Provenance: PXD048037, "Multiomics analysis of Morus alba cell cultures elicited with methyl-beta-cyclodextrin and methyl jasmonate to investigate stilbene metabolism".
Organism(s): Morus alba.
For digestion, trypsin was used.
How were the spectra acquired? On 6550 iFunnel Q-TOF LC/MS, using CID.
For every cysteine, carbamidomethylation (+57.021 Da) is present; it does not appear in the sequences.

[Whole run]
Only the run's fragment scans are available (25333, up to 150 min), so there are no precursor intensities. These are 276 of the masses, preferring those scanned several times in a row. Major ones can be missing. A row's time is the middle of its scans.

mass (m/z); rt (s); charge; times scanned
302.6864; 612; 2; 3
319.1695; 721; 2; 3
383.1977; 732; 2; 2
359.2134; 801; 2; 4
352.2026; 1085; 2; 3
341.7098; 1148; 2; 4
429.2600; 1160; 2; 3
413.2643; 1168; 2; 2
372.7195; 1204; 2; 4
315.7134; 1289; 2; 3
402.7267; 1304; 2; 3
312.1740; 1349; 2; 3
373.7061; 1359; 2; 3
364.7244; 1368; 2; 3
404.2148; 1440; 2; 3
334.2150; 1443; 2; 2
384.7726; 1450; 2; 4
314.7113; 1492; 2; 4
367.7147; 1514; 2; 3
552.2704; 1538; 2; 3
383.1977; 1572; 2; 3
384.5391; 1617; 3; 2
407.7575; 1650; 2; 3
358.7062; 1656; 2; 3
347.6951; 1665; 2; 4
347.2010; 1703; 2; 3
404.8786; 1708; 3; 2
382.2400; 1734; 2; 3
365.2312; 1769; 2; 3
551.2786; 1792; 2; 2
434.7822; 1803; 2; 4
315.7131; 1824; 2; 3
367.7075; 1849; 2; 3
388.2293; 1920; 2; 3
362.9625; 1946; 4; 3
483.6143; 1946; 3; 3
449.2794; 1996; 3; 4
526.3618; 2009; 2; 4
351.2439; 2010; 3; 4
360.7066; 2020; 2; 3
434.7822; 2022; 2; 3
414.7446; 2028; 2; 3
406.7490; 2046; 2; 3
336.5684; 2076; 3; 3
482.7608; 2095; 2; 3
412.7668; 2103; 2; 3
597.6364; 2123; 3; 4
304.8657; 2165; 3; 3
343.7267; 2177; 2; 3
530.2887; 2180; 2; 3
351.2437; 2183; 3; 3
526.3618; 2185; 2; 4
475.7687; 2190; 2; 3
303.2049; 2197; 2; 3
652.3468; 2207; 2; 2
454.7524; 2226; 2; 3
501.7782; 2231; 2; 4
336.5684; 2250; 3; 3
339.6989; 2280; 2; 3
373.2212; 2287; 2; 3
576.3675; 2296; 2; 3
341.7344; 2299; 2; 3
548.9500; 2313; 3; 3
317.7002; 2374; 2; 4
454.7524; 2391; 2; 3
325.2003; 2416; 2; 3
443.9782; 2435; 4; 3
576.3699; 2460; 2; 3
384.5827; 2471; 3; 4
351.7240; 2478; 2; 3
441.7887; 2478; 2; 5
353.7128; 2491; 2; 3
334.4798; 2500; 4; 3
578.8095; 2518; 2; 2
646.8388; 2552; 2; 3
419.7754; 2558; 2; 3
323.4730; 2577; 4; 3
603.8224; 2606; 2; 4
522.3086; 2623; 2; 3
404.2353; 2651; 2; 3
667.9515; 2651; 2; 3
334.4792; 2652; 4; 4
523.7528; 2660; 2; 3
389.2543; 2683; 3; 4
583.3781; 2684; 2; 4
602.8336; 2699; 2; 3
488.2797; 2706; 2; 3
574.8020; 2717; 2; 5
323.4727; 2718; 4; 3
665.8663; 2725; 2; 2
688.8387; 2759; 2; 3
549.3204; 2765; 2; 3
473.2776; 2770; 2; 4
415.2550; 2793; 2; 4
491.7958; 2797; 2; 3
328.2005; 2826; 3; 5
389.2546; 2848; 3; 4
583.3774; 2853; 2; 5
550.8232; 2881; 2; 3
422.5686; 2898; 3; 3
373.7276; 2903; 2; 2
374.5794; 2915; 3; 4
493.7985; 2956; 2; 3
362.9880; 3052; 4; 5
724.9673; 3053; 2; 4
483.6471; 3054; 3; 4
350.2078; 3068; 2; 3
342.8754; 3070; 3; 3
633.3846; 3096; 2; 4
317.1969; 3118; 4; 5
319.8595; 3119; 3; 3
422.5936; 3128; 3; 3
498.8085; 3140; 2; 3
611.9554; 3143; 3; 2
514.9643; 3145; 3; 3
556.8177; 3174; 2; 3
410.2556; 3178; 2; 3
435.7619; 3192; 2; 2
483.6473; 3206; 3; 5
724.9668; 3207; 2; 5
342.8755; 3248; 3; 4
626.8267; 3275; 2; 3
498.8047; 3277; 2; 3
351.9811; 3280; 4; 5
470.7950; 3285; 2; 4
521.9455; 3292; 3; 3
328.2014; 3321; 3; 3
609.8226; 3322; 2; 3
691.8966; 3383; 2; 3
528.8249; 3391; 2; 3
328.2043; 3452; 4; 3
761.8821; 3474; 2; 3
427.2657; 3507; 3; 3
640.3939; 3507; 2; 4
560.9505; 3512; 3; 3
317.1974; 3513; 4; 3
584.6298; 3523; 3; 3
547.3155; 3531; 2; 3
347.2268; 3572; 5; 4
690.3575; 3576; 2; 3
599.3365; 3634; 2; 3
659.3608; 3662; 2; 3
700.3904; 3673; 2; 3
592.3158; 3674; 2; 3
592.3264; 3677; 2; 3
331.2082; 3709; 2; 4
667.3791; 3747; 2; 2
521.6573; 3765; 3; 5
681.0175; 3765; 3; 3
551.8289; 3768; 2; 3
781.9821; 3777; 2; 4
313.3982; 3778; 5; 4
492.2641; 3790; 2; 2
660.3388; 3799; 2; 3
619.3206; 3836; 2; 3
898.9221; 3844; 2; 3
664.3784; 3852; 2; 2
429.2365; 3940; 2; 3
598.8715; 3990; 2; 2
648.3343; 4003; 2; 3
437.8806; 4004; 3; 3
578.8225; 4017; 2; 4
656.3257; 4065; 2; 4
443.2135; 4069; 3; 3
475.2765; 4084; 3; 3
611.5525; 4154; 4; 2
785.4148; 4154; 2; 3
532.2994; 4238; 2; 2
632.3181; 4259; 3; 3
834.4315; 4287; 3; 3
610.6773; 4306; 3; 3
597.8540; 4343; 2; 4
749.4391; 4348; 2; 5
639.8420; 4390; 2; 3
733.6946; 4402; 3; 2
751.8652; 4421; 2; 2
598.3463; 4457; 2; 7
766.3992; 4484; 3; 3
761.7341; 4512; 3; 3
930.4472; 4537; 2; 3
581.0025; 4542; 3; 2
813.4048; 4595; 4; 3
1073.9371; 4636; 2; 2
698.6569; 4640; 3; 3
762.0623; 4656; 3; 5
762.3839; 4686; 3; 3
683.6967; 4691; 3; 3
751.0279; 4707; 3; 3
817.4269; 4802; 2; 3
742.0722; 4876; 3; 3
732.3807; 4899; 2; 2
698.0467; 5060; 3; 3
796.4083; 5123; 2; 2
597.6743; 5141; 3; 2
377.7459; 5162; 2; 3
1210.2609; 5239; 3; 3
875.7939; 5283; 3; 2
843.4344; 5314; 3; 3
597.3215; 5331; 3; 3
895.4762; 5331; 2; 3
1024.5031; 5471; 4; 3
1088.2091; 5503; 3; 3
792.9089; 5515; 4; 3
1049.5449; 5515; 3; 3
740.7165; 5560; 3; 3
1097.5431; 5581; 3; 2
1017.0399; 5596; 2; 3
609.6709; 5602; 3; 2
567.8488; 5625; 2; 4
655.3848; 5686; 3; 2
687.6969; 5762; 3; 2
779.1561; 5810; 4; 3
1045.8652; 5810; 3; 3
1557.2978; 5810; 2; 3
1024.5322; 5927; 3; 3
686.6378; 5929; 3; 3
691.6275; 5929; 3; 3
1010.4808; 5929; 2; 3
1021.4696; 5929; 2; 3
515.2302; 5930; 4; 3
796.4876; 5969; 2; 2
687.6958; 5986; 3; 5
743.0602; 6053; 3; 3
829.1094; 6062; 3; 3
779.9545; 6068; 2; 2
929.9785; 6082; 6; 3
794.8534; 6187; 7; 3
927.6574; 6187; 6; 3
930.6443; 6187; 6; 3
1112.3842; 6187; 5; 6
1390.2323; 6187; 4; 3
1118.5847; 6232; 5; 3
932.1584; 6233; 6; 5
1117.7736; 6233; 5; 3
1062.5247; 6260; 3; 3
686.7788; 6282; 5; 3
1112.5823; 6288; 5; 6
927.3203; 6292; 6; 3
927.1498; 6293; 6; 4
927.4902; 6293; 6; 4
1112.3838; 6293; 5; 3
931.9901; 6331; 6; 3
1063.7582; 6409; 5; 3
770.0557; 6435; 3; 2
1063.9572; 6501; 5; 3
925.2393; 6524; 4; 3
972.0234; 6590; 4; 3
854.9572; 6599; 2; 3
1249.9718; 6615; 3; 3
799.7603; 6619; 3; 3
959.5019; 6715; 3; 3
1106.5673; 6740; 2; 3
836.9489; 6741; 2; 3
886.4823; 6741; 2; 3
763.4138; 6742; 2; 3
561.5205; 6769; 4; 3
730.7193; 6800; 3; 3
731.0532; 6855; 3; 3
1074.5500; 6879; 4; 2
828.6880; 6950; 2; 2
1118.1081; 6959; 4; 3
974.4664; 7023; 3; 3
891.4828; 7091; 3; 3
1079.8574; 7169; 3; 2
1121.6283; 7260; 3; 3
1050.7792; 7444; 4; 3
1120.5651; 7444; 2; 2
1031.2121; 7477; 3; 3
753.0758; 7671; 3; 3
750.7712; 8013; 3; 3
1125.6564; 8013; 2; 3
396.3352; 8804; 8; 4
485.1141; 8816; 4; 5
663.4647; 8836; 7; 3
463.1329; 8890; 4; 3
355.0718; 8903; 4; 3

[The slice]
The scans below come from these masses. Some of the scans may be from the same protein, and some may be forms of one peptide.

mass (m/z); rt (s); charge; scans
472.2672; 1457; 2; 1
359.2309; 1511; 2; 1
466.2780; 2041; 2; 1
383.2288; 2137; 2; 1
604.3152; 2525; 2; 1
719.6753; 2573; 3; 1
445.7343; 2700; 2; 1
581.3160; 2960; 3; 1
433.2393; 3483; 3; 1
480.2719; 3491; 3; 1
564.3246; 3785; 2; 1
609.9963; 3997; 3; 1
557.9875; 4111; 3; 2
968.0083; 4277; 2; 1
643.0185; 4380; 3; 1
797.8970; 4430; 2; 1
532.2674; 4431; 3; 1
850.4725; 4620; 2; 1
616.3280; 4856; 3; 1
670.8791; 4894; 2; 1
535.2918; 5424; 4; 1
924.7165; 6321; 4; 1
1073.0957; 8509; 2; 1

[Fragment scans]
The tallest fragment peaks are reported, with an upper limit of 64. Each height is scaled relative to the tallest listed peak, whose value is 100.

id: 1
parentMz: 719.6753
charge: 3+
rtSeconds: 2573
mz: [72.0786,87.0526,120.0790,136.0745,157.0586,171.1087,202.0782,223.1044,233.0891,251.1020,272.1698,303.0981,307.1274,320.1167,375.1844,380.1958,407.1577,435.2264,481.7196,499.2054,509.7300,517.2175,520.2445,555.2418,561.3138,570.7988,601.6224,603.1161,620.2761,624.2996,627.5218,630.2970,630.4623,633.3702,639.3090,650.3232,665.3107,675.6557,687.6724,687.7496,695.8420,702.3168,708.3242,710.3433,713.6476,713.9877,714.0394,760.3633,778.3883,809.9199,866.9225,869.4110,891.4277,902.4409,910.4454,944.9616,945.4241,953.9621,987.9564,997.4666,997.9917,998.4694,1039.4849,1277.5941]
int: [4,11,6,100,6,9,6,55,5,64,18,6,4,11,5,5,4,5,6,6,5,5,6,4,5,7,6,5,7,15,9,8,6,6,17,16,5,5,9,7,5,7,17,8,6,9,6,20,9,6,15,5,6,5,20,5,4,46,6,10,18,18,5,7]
Assignments:
  72.08 imm(V)
  120.08 imm(F)
  136.07 imm(Y)
  223.10 a2+
  233.09 b2-H2O+
  251.10 b2+
  272.17 y2+
  320.12 b3-H2O+
  407.16 b4-H2O+
  435.23 y3+
  520.24 y8++
  620.28 b6-H2O+
  624.30 b11-H2O++
  630.30 y10-H2O++
  639.31 y10++
  650.32 y5+
  665.31 y17+++
  695.84 y11++
  713.99 parent-NH3+++
  760.36 y12++
  778.39 y6+
  866.92 y14++
  910.45 y15++
  944.96 y16-H2O++
  945.42 y16-NH3++
  953.96 y16++
  997.47 y17++
  1039.48 y8+
  1277.59 y10+
Potential peptides:
* YSSSNVEIHTFNQSQYPR 99%
Source protein: UTP--glucose-1-phosphate uridylyltransferase (L484_007784, W9S3E1, Morus notabilis)

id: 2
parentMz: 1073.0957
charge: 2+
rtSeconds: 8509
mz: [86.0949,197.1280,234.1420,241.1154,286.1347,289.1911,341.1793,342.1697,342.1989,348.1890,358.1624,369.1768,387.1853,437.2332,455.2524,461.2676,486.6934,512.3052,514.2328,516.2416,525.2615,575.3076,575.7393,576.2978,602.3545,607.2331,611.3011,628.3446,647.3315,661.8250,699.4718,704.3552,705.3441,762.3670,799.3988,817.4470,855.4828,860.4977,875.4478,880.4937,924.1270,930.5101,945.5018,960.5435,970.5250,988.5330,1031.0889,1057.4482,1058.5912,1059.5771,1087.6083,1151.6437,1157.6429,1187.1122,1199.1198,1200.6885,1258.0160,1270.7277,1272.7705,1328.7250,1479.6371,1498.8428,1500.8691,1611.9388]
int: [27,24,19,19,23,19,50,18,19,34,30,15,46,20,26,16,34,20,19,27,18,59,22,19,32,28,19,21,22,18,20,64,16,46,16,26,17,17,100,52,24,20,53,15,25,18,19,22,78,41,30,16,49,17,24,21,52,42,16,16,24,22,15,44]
Assignments:
  86.09 imm(L/I)
  234.14 y2+
  286.13 b3+
  342.20 internal-LDL
  348.19 y3+
  369.18 b4-H2O+
  387.19 b4+
  461.27 y4+
  516.24 b5-H2O+
  575.31 y5+
  647.33 b6+
  704.36 y6+
  762.37 b7+
  817.45 y7+
  875.45 b8+
  930.51 y16++
  945.50 y8+
  960.54 a9+
  970.53 b9-H2O+
  988.53 b9+
  1058.59 y9+
  1087.61 b10+
  1157.64 y10+
  1200.69 b11+
  1270.73 y11+
  1328.73 b12+
  1498.84 y13+
  1611.94 y14+
Potential peptides:
* DGLTFLDLIVIQIENLNSK 99%
Source protein: UTP--glucose-1-phosphate uridylyltransferase (L484_007784, W9S3E1, Morus notabilis)

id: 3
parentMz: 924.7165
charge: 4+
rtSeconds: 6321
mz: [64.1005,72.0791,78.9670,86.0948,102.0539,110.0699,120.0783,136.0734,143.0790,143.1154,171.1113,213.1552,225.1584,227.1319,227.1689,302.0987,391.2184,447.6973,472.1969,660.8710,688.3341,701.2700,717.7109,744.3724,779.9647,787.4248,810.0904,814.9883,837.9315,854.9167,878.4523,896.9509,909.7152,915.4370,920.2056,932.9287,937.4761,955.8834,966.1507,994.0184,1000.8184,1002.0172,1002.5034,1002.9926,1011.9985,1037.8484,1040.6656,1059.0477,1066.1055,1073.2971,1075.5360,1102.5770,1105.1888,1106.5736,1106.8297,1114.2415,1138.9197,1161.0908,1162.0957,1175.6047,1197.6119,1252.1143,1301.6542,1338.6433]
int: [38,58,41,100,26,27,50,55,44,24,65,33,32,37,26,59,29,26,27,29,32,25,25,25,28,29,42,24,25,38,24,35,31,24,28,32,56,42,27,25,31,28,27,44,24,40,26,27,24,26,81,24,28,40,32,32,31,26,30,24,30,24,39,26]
Assignments:
  72.08 imm(V)
  86.09 imm(L/I)
  102.05 imm(E)
  110.07 imm(H)
  120.08 imm(F)
  136.07 imm(Y)
  143.12 a2+
  171.11 b2+
  302.10 internal-EGD
  472.20 b5+
  920.21 parent-NH3++++
  937.48 y17++
  966.15 y27+++
  1075.54 y19++
Potential peptides:
* IGEGDLLTGGDLYAAVFENSLMQHHVVLPPDAMGK selected as M+1 25%
Source protein: V-type proton ATPase catalytic subunit A (L484_003800, W9S238, Morus notabilis), if the peptide is right

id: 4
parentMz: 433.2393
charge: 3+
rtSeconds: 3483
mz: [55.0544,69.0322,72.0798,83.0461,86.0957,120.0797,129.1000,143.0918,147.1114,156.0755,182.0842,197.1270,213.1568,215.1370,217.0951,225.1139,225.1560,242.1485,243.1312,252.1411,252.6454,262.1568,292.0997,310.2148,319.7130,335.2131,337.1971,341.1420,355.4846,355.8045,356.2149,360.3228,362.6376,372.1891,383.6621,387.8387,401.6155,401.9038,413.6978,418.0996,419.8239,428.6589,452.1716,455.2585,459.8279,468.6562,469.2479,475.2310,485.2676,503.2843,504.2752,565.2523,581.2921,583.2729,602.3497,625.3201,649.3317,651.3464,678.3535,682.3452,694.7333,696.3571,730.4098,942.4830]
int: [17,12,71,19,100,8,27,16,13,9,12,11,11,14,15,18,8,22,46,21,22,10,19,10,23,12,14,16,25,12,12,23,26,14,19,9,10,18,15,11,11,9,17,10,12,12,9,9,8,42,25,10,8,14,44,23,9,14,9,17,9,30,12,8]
Assignments:
  72.08 imm(V)
  86.10 imm(L/I)
  147.11 y1+
  215.14 a2+
  243.13 b2+
  252.14 y4++
  337.20 y6++
  341.14 internal-PDGA
  356.21 b3+
  372.19 y3-H2O+
  485.27 y4-H2O+
  503.28 y4+
  602.35 y5+
  625.32 b6+
  678.35 b7-H2O+
  696.36 b7+
  730.41 y7+
  942.48 y9+
Potential peptides:
* LEIPDGAVLENK 99%
Source protein: UTP--glucose-1-phosphate uridylyltransferase (L484_007784, W9S3E1, Morus notabilis)

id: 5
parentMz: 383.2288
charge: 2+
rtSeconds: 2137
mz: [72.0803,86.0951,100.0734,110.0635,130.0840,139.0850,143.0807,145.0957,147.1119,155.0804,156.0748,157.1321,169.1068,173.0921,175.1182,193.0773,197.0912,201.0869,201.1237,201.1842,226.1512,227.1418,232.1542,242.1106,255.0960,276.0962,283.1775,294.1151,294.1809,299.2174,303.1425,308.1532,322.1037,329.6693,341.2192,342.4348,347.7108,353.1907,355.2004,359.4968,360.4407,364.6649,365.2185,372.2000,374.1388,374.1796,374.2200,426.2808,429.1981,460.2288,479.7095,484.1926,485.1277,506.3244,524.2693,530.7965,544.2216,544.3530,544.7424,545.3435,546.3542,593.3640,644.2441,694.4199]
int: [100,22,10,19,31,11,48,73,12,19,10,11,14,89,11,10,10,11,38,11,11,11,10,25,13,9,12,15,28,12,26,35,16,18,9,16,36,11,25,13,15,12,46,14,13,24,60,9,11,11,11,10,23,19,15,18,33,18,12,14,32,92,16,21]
Assignments:
  72.08 imm(V)
  86.10 imm(L/I)
  130.08 y1-NH3+
  145.10 a2+
  147.11 y1+
  155.08 b2-H2O+
  173.09 b2+
  201.12 internal-SL
  242.11 b3-H2O+
  294.18 y2+
  347.71 y6++
  355.20 b4-H2O+
  374.22 parent-H2O++
  506.32 y4+
  593.36 y5+
  694.42 y6+
Potential peptides:
* ATSLVFK 95%
Source protein: dynamin GTPase (L484_012638, W9SHM5, Morus notabilis)

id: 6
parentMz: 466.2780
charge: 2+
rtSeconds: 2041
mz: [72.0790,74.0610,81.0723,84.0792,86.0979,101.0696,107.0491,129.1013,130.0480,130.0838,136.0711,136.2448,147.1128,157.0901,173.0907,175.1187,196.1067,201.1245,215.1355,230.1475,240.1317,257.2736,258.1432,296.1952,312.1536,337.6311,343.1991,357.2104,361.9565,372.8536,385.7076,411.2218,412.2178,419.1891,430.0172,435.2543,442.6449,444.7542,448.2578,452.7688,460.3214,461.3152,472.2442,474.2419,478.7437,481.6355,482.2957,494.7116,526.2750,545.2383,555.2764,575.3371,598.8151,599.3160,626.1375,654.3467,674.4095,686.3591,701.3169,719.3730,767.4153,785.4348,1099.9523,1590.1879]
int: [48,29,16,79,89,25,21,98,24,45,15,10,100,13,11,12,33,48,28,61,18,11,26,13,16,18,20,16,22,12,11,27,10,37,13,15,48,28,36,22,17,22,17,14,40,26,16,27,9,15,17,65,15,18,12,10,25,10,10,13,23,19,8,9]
Assignments:
  72.08 imm(V)
  74.06 imm(T)
  84.08 imm(K-NH3)
  86.10 imm(L/I)
  129.10 y1-H2O+
  130.05 b1+
  130.08 y1-NH3+
  147.11 y1+
  230.15 a2+
  240.13 b2-H2O+
  258.14 b2+
  357.21 b3+
  460.32 y4+
  472.24 b4+
  575.34 y5+
  674.41 y6+
  686.36 b6+
  767.42 b7-H2O+
  785.43 b7+
Potential peptides:
* (+27.99)-TKVDITVK 70%
* T(+27.99)KVDITVK 20%
Source protein: 20 kDa chaperonin, chloroplastic (L484_004086, W9R4V1, Morus notabilis)

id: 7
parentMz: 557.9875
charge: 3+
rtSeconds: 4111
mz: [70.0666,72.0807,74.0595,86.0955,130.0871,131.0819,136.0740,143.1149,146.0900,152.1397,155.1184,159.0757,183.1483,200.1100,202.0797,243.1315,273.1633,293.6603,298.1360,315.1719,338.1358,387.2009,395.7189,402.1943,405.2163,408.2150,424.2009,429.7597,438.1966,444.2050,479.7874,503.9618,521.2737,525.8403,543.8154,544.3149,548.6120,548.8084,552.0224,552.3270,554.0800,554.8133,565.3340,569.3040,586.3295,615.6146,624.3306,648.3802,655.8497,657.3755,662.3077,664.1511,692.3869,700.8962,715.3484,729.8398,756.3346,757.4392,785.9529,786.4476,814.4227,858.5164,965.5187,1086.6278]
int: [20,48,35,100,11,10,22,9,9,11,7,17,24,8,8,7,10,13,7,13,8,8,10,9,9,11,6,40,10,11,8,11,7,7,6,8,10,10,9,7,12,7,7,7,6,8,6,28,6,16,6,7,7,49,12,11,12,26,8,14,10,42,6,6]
Assignments:
  70.07 imm(P)
  72.08 imm(V)
  74.06 y1++
  86.10 imm(L/I)
  130.09 y1-NH3+
  131.08 a2+
  159.08 b2+
  202.08 internal-SN
  243.13 internal-IE
  429.76 y7++
  444.21 internal-SNIE
  543.82 y9++
  544.31 y9++ 13C
  648.38 y5+
  657.38 y11++
  692.39 y12-NH3++
  700.90 y12++
  715.35 b7+
  757.44 y13++
  785.95 y14++
  786.45 y14++ 13C
  814.42 b8+
  858.52 y7+
  1086.63 y9+
Potential peptides:
* TGISNIEVPITFRPK 99%
Source protein: Late embryogenesis abundant protein Lea14-A (L484_020339, W9RF40, Morus notabilis)

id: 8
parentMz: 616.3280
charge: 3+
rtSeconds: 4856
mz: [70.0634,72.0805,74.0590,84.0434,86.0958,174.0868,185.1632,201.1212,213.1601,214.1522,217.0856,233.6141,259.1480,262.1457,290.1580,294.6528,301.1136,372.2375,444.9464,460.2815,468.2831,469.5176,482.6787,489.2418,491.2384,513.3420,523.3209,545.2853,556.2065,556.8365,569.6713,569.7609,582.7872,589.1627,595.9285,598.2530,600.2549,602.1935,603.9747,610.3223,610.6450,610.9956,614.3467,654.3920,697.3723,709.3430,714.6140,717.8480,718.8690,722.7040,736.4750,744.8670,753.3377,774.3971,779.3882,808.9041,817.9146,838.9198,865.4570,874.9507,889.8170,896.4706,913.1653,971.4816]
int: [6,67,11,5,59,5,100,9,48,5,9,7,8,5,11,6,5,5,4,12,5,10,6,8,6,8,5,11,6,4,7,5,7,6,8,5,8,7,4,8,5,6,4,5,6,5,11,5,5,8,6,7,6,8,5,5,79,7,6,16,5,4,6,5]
Assignments: none made
Potential peptides: none found

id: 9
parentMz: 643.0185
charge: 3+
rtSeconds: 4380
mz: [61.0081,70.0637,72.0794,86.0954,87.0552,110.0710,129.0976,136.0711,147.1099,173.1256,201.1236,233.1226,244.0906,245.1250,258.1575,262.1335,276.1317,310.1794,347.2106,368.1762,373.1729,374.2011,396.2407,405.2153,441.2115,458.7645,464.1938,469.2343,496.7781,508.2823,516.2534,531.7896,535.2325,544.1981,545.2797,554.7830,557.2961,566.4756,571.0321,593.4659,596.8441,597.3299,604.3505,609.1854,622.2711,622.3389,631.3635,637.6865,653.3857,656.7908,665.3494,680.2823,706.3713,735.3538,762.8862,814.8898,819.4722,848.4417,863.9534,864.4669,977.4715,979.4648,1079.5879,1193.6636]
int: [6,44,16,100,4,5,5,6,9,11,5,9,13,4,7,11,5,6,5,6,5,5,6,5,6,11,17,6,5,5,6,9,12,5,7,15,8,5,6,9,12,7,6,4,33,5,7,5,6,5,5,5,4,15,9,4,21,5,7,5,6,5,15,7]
Assignments:
  70.06 imm(P)
  72.08 imm(V)
  86.10 imm(L/I)
  110.07 imm(H)
  147.11 y1+
  173.13 a2+
  201.12 b2+
  368.18 y7++
  458.76 b9++
  464.19 y4+
  508.28 b5+
  535.23 y5+
  554.78 y10++
  596.84 b11++
  622.27 y6+
  653.39 b12++
  735.35 y7+
  819.47 b8+
  848.44 y8+
  863.95 y16++
  1079.59 b10+
Potential peptides:
* SLAVHPTLPYLLSASDDK 90%
Source protein: Beta'-coat protein (L484_019430, W9S4T4, Morus notabilis)

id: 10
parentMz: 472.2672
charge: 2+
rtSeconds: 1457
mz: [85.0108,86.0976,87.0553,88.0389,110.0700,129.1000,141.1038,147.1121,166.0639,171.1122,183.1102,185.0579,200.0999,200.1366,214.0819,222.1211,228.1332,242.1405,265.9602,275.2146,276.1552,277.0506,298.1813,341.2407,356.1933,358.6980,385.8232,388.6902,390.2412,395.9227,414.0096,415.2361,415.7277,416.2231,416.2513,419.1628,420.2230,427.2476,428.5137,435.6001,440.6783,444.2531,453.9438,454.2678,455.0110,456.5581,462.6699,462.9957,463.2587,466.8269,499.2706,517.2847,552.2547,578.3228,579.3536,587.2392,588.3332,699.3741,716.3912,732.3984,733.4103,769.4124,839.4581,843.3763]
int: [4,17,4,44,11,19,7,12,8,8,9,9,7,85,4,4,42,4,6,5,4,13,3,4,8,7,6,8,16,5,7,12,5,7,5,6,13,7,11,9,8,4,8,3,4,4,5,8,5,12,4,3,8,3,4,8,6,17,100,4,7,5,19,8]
Assignments:
  86.10 imm(L/I)
  87.06 a1+
  129.10 y1-H2O+
  147.11 y1+
  200.14 a2+
  228.13 b2+
  276.16 y2+
  356.19 b3+
  358.70 y6++
  415.24 y7++
  463.26 parent-H2O++
  588.33 y5+
  716.39 y6+
Potential peptides:
* NIQAQLEK 90%
Source protein: 60S ribosomal protein L3 (L484_004471, W9S5Y9, Morus notabilis)

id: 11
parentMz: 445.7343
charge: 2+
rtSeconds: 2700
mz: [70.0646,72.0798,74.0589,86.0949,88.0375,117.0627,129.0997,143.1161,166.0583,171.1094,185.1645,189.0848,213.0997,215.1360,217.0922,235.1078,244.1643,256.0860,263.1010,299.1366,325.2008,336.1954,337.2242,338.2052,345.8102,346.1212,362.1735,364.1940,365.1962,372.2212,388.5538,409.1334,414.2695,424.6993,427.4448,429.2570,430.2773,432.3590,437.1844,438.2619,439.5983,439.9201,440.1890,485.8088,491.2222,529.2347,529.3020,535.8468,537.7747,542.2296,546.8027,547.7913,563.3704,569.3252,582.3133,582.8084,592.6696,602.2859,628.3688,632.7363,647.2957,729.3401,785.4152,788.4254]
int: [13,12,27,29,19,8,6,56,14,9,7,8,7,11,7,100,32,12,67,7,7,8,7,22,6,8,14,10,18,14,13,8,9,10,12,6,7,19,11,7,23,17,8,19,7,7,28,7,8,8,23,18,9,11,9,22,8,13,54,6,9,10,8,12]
Assignments:
  70.06 imm(P)
  72.08 imm(V)
  86.09 imm(L/I)
  88.04 imm(D)
  235.11 a2+
  244.16 y2+
  263.10 b2+
  362.17 b3+
  414.27 y4+
  529.30 y5+
  628.37 y6+
  647.30 b6+
Potential peptides:
* DFVDGIPK 90%
Source protein: NADP-dependent alkenal double bond reductase P1 (L484_011792, W9S3X7, Morus notabilis)

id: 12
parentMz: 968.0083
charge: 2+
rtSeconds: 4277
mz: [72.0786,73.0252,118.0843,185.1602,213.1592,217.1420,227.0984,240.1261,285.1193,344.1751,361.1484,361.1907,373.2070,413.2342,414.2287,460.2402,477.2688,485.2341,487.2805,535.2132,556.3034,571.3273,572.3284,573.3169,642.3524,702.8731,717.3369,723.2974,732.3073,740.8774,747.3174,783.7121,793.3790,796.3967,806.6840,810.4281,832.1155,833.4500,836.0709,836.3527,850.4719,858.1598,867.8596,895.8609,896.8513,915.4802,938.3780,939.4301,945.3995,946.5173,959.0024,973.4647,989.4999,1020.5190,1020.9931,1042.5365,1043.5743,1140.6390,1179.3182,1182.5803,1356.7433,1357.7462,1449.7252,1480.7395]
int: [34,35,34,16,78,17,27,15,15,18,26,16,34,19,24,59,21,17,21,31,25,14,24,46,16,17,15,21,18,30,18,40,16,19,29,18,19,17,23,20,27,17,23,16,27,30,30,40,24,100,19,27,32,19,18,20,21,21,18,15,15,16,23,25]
Assignments:
  72.08 imm(V)
  213.16 b2+
  373.21 y3+
  460.24 y4+
  477.27 internal-YLIS
  556.30 y5-NH3+
  573.32 y5+
  740.88 y13++
  796.40 y14-H2O++
  946.52 y8+
  959.00 parent-H2O++
  989.50 b9+
  1480.74 y13+
Potential peptides:
* IVLEADGYQPYLISPEK 90%
Source protein: dynamin GTPase (L484_012638, W9SHM5, Morus notabilis)

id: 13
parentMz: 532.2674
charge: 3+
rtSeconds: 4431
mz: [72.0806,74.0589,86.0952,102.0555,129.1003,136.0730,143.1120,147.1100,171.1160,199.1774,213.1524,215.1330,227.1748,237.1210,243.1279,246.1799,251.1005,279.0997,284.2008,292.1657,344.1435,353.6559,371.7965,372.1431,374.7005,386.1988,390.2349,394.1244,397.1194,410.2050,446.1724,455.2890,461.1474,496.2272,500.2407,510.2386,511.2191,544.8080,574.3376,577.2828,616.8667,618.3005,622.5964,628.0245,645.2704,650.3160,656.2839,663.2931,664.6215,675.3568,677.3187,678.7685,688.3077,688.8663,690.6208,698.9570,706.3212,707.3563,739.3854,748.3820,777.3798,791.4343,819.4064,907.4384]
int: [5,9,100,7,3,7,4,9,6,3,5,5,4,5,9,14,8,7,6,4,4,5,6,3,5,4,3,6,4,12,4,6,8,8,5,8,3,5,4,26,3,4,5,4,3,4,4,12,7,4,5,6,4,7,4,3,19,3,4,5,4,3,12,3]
Assignments:
  72.08 imm(V)
  74.06 y1++
  86.10 imm(L/I)
  102.06 imm(E)
  129.10 y1-H2O+
  136.07 imm(Y)
  147.11 y1+
  199.18 internal-IL-CO
  227.17 internal-IL
  246.18 y2+
  251.10 a2+
  279.10 b2+
  344.14 internal-DDI
  394.12 b3+
  410.21 y7++
  461.15 internal-ETDD
  577.28 y5+
  663.29 b6+
  688.31 y6-H2O+
  706.32 y6+
  707.36 y13-H2O++
  819.41 y7+
Potential peptides:
* YDDIVGILETDDVK 99%
Source protein: 20 kDa chaperonin, chloroplastic (L484_004086, W9R4V1, Morus notabilis)

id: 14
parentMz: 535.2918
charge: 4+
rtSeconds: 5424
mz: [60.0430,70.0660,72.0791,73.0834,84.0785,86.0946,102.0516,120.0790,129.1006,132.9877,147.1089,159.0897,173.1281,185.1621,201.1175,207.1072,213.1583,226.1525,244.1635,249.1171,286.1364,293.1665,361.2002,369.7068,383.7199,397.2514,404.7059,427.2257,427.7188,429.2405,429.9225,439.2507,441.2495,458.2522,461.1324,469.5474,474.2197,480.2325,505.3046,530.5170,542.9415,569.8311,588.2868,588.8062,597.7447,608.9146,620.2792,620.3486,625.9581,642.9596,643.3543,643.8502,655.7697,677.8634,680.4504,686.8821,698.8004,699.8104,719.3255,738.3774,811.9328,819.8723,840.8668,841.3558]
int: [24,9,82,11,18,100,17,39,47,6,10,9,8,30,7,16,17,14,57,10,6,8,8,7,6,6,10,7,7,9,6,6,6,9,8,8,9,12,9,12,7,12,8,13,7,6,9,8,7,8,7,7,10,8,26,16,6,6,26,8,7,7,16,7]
Assignments:
  60.04 imm(S)
  72.08 imm(V)
  73.08 imm(V) 13C
  86.09 imm(L/I)
  120.08 imm(F)
  129.10 y1-H2O+
  397.25 y3+
  427.23 b7++
  429.24 y11+++
  458.25 y12+++
  505.30 y9++
  569.83 y10++
  643.35 y11++
  643.85 y11++ 13C
  677.86 y12-H2O++
  680.45 y6+
  686.88 y12++
Potential peptides:
* IKFETFSFEETVAVLHLK 90%
Source protein: Late embryogenesis abundant protein Lea14-A (L484_020339, W9RF40, Morus notabilis)

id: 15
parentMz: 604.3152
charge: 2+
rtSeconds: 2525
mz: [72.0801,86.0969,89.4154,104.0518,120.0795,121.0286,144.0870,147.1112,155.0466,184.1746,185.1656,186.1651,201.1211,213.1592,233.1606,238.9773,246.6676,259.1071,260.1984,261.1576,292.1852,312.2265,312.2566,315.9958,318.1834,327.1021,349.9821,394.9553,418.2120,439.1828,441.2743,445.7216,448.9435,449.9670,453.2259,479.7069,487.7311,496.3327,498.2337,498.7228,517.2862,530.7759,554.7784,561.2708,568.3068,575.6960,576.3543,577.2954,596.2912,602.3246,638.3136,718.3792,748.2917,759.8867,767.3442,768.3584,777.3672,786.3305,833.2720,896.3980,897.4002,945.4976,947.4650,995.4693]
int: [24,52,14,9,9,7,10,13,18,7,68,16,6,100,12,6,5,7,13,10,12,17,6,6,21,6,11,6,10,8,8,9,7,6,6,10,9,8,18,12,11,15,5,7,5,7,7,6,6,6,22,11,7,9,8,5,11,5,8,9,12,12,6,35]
Assignments:
  72.08 imm(V)
  86.10 imm(L/I)
  120.08 imm(F)
  147.11 y1+
  185.17 a2+
  213.16 b2+
  312.23 b3+
  441.27 b4+
  498.23 y8++
  554.78 y9++
  638.31 y5+
  767.34 y6+
  896.40 y7+
  995.47 y8+
Potential peptides:
* VIVEEFDQTK 99%
Source protein: Glucosidase II subunit alpha (L484_014726, W9R074, Morus notabilis)

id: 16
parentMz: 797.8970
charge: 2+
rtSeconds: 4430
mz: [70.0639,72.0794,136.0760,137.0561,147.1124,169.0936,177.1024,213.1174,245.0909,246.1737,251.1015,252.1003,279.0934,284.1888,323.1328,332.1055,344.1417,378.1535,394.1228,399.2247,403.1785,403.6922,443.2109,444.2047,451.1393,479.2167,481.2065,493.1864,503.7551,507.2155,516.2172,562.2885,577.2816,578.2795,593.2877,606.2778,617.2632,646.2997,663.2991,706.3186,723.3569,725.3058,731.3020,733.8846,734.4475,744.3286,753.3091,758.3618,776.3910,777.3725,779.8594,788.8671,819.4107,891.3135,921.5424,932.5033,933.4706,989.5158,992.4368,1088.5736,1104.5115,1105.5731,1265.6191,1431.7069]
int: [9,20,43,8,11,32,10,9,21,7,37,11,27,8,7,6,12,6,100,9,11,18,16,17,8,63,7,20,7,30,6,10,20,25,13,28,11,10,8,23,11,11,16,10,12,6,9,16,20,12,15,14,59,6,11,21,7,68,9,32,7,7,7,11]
The same neutral mass as scan 13, at another charge and at about the same time. The peaks in common include that scan's b2+, b3+, b6+, y1+, y5+, y6+ and y7+.
Assignments:
  72.08 imm(V)
  136.08 imm(Y)
  147.11 y1+
  251.10 a2+
  279.09 b2+
  394.12 b3+
  443.21 internal-DDIV
  479.22 a4+
  507.22 b4+
  577.28 y5+
  578.28 a5+
  606.28 b5+
  663.30 b6+
  706.32 y6+
  758.36 b7-H2O+
  776.39 b7+
  819.41 y7+
  932.50 y8+
  989.52 y9+
  1088.57 y10+
  1431.71 y13+
Potential peptides:
* YDDIVGILETDDVK 99%
Source protein: 20 kDa chaperonin, chloroplastic (L484_004086, W9R4V1, Morus notabilis)

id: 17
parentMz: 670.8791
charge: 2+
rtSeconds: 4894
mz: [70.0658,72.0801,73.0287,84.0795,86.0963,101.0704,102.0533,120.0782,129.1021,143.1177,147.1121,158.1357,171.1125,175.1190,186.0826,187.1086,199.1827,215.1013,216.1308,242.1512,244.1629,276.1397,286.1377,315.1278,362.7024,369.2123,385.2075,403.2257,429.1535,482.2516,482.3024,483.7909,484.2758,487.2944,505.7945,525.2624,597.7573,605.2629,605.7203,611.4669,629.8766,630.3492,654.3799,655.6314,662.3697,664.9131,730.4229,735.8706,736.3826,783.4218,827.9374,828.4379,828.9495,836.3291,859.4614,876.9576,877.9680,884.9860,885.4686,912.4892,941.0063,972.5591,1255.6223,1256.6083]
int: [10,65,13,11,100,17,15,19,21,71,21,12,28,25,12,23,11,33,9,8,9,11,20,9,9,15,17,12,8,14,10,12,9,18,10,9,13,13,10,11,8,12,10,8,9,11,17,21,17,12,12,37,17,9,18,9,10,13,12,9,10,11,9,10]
Assignments:
  72.08 imm(V)
  86.10 imm(L/I)
  101.07 imm(Q)
  102.05 imm(E)
  175.12 y1+
  369.21 b3+
  482.30 b4+
  484.28 internal-LQLE
  487.29 y5+
  662.37 parent-NH3++
  730.42 y8+
  783.42 b7+
  859.46 y9+
  972.56 y10+
Potential peptides:
* (+27.99)-VLQLETAAGAAIR 65%
Source protein: UTP--glucose-1-phosphate uridylyltransferase (L484_007784, W9S3E1, Morus notabilis), if the peptide is right

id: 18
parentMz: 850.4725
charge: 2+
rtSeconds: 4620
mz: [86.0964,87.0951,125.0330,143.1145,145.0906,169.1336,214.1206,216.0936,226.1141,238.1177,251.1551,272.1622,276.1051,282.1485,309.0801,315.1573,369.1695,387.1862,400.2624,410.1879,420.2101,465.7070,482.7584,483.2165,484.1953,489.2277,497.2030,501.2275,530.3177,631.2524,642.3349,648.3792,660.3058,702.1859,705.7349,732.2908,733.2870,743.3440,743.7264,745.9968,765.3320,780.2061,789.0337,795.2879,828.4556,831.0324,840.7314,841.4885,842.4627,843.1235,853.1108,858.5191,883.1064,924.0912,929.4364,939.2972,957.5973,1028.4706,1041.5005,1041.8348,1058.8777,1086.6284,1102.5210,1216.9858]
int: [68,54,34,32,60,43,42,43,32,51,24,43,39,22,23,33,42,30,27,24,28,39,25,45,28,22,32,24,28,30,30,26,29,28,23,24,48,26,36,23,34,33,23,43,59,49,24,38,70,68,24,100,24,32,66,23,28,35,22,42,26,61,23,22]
Compared with scan 7, the neutral mass is about 27.99 Da heavier. The peaks in common include scan 7's y5+, y7+ and y9+. Shifted by that mass: that scan's b7+ to 743.34.
Assignments:
  86.10 imm(L/I)
  272.16 b3+
  387.19 b4+
  400.26 y3+
  483.22 b5-H2O+
  484.20 b5-NH3+
  501.23 b5+
  648.38 y5+
  743.34 b7+
  841.49 y7-NH3+
  858.52 y7+
  957.60 y8+
  1086.63 y9+
Potential peptides:
* TGIS(+27.99)NIEVPITFRPK 75%
* (+27.99)-TGISNIEVPITFRPK 5%
Source protein: Late embryogenesis abundant protein Lea14-A (L484_020339, W9RF40, Morus notabilis)

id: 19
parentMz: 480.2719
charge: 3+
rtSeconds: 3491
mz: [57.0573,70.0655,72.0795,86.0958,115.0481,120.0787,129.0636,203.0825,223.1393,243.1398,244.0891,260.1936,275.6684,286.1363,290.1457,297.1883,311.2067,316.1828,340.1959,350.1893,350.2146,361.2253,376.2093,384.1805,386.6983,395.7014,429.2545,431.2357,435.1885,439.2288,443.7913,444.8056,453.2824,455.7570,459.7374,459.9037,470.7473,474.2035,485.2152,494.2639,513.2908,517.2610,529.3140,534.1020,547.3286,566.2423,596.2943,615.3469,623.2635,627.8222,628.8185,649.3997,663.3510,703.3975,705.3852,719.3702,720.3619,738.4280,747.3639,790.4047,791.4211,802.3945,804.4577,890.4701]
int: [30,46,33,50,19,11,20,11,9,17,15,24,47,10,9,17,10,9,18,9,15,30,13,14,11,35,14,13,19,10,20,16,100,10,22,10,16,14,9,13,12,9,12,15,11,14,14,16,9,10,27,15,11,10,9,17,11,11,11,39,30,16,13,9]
Assignments:
  70.07 imm(P)
  72.08 imm(V)
  86.10 imm(L/I)
  244.09 internal-AGD
  260.19 y2+
  275.67 b5++
  340.20 b3+
  386.70 y7-H2O++
  395.70 y7++
  453.28 b4+
  529.31 y4-H2O+
  547.33 y4+
  649.40 b6+
  703.40 b7-NH3+
  719.37 y6+
  790.40 y7+
Potential peptides:
* KPNLPVAGDWTIK 99%
Source protein: Glucosidase II subunit alpha (L484_014726, W9R074, Morus notabilis)

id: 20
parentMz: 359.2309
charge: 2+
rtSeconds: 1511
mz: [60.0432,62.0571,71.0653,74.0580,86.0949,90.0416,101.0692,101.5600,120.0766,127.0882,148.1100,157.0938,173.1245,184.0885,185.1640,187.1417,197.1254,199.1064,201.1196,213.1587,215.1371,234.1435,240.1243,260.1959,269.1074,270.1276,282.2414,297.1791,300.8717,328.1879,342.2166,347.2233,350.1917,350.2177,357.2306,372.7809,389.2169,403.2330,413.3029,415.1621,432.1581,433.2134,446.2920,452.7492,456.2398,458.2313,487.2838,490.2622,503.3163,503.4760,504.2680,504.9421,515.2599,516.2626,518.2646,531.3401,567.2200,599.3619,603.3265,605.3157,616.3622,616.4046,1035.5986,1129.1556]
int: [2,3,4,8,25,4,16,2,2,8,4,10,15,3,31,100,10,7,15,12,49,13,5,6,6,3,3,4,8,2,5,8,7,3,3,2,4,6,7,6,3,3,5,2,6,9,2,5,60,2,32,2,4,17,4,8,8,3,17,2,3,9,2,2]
Assignments:
  60.04 imm(S)
  86.09 imm(L/I)
  185.16 internal-VI-CO
  187.14 a2+
  197.13 b2-H2O+
  213.16 internal-VI
  215.14 b2+
  234.14 y2+
  347.22 y3+
  350.22 parent-H2O++
  446.29 y4+
  503.32 y5+
  599.36 y6-NH3+
  616.40 y6+
Potential peptides:
* TIGVISK 98%
Source protein: dynamin GTPase (L484_012638, W9SHM5, Morus notabilis)

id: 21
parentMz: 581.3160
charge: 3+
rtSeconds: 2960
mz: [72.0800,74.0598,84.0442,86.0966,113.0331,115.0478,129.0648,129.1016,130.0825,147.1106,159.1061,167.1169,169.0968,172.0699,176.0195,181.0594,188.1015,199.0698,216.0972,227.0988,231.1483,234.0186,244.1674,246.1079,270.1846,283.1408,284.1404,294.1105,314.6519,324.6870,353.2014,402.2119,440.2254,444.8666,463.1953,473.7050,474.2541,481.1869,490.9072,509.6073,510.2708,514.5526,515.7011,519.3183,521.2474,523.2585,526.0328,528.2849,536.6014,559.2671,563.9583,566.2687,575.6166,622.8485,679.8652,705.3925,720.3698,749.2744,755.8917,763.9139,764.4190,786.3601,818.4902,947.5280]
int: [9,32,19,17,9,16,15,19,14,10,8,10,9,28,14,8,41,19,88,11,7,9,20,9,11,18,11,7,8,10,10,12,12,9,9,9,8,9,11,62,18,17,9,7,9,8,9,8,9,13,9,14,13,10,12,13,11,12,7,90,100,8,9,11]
Assignments:
  74.06 y1++
  84.04 imm(E-H2O)
  86.10 imm(L/I)
  129.10 y1-H2O+
  147.11 y1+
  188.10 a2+
  199.07 b2-NH3+
  216.10 b2+
  283.14 internal-NPA
  324.69 y5++
  353.20 y6++
  474.25 y8++
  509.61 y14+++
  622.85 y11++
  679.87 y12++
  705.39 y6+
  763.91 y14++
  764.42 y14++ 13C
  818.49 y7+
  947.53 y8+
Potential peptides:
* TNPANPSIELGPEFKK 90%
Source protein: UTP--glucose-1-phosphate uridylyltransferase (L484_007784, W9S3E1, Morus notabilis)

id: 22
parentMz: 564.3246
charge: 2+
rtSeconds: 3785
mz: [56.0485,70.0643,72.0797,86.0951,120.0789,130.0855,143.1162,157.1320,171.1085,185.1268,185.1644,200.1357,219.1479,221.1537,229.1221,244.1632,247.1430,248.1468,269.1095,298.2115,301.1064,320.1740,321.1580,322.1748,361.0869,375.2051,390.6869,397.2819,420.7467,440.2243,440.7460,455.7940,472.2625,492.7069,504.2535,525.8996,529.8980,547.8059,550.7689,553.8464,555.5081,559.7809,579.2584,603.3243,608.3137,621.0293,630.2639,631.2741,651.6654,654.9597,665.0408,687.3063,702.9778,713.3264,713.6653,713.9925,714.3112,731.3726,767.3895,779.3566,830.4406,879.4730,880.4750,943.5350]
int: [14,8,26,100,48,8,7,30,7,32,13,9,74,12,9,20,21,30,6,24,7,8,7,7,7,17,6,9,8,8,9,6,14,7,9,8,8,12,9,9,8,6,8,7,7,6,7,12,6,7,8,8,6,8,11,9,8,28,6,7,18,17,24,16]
Assignments:
  70.06 imm(P)
  72.08 imm(V)
  86.10 imm(L/I)
  130.09 y1-NH3+
  157.13 a2+
  185.13 b2+
  244.16 y2+
  298.21 b3+
  375.21 y3+
  397.28 b4+
  472.26 y8++
  504.25 y4+
  603.32 y5+
  731.37 y6+
  830.44 y7+
  943.54 y8+
Potential peptides:
* LALVQVEMPK 90%
Source protein: MOSC domain-containing protein 2 (L484_011558, W9RLB8, Morus notabilis)

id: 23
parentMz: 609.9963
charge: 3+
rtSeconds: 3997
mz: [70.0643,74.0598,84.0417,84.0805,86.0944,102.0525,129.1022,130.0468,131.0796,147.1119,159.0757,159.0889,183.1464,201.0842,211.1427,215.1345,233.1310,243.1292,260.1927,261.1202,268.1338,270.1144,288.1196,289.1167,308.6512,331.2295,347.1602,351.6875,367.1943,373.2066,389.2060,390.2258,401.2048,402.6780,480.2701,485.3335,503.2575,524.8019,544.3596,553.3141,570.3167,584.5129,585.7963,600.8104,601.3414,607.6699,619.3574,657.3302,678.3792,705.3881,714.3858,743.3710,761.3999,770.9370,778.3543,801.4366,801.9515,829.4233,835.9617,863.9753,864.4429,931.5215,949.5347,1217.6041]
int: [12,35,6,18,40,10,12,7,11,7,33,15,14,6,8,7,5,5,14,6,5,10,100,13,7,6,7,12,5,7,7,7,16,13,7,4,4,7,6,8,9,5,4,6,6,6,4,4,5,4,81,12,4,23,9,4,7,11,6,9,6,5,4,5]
Assignments:
  70.06 imm(P)
  74.06 y1++
  84.08 imm(K-NH3)
  86.09 imm(L/I)
  129.10 y1-H2O+
  131.08 a2+
  147.11 y1+
  159.08 b2+
  211.14 internal-IP
  261.12 internal-PY
  288.12 b3+
  373.21 a4+
  401.20 b4+
  600.81 y10-NH3++
  705.39 y12-H2O++
  714.39 y12++
  770.94 y13++
  829.42 y7+
  863.98 y15++
Potential peptides:
* TGEIPIPYKPDIDIEK 90%
Source protein: Late embryogenesis abundant protein Lea14-A (L484_020339, W9RF40, Morus notabilis)

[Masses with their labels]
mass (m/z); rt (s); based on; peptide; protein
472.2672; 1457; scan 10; NIQAQLEK; 60S ribosomal protein L3 (W9S5Y9)
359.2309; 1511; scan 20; TIGVISK; dynamin GTPase (W9SHM5)
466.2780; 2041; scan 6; (+27.99)-TKVDITVK (site uncertain); 20 kDa chaperonin, chloroplastic (W9R4V1)
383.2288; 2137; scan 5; ATSLVFK; dynamin GTPase (W9SHM5)
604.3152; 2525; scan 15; VIVEEFDQTK; Glucosidase II subunit alpha (W9R074)
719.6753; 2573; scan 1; YSSSNVEIHTFNQSQYPR; UTP--glucose-1-phosphate uridylyltransferase (W9S3E1)
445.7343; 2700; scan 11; DFVDGIPK; NADP-dependent alkenal double bond reductase P1 (W9S3X7)
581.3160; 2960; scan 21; TNPANPSIELGPEFKK; UTP--glucose-1-phosphate uridylyltransferase (W9S3E1)
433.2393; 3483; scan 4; LEIPDGAVLENK; UTP--glucose-1-phosphate uridylyltransferase (W9S3E1)
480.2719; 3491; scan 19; KPNLPVAGDWTIK; Glucosidase II subunit alpha (W9R074)
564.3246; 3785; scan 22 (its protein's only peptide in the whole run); LALVQVEMPK; MOSC domain-containing protein 2 (W9RLB8) (rests on one peptide)
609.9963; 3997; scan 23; TGEIPIPYKPDIDIEK; Late embryogenesis abundant protein Lea14-A (W9RF40)
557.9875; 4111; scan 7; TGISNIEVPITFRPK; Late embryogenesis abundant protein Lea14-A (W9RF40)
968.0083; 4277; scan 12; IVLEADGYQPYLISPEK; dynamin GTPase (W9SHM5)
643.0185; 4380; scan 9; SLAVHPTLPYLLSASDDK; Beta'-coat protein (W9S4T4)
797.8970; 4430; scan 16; YDDIVGILETDDVK; 20 kDa chaperonin, chloroplastic (W9R4V1)
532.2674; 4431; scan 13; YDDIVGILETDDVK; 20 kDa chaperonin, chloroplastic (W9R4V1)
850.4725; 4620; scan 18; TGIS(+27.99)NIEVPITFRPK (site uncertain); Late embryogenesis abundant protein Lea14-A (W9RF40)
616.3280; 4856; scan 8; not assigned; -
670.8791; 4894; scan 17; (+27.99)-VLQLETAAGAAIR (uncertain); UTP--glucose-1-phosphate uridylyltransferase (W9S3E1), if the peptide is right
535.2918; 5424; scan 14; IKFETFSFEETVAVLHLK; Late embryogenesis abundant protein Lea14-A (W9RF40)
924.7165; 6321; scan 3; IGEGDLLTGGDLYAAVFENSLMQHHVVLPPDAMGK selected as M+1 (only a guess); V-type proton ATPase catalytic subunit A (W9S238), if the peptide is right
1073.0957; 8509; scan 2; DGLTFLDLIVIQIENLNSK; UTP--glucose-1-phosphate uridylyltransferase (W9S3E1)

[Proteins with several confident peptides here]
- Scans 1, 2, 4 and 21: 4 peptides of UTP--glucose-1-phosphate uridylyltransferase (L484_007784, W9S3E1, Morus notabilis). These scans cover residues 114-132, 158-175, 395-410 and 458-469 of its 688 residues. Scan 17 may belong here too.
- Scans 5, 12 and 20: 3 peptides of dynamin GTPase (L484_012638, W9SHM5, Morus notabilis). These scans cover residues 200-206, 395-411 and 655-661 of its 925 residues.
- Scans 6, 13 and 16: 2 peptides of 20 kDa chaperonin, chloroplastic (L484_004086, W9R4V1, Morus notabilis). These scans cover residues 113-120 and 147-160 of its 255 residues.
- Scans 7, 14, 18 and 23: 3 peptides of Late embryogenesis abundant protein Lea14-A (L484_020339, W9RF40, Morus notabilis). These scans cover residues 176-209 and 248-262 of its 367 residues.
- Scans 15 and 19: 2 peptides of Glucosidase II subunit alpha (L484_014726, W9R074, Morus notabilis). These scans cover residues 121-130 and 856-868 of its 870 residues.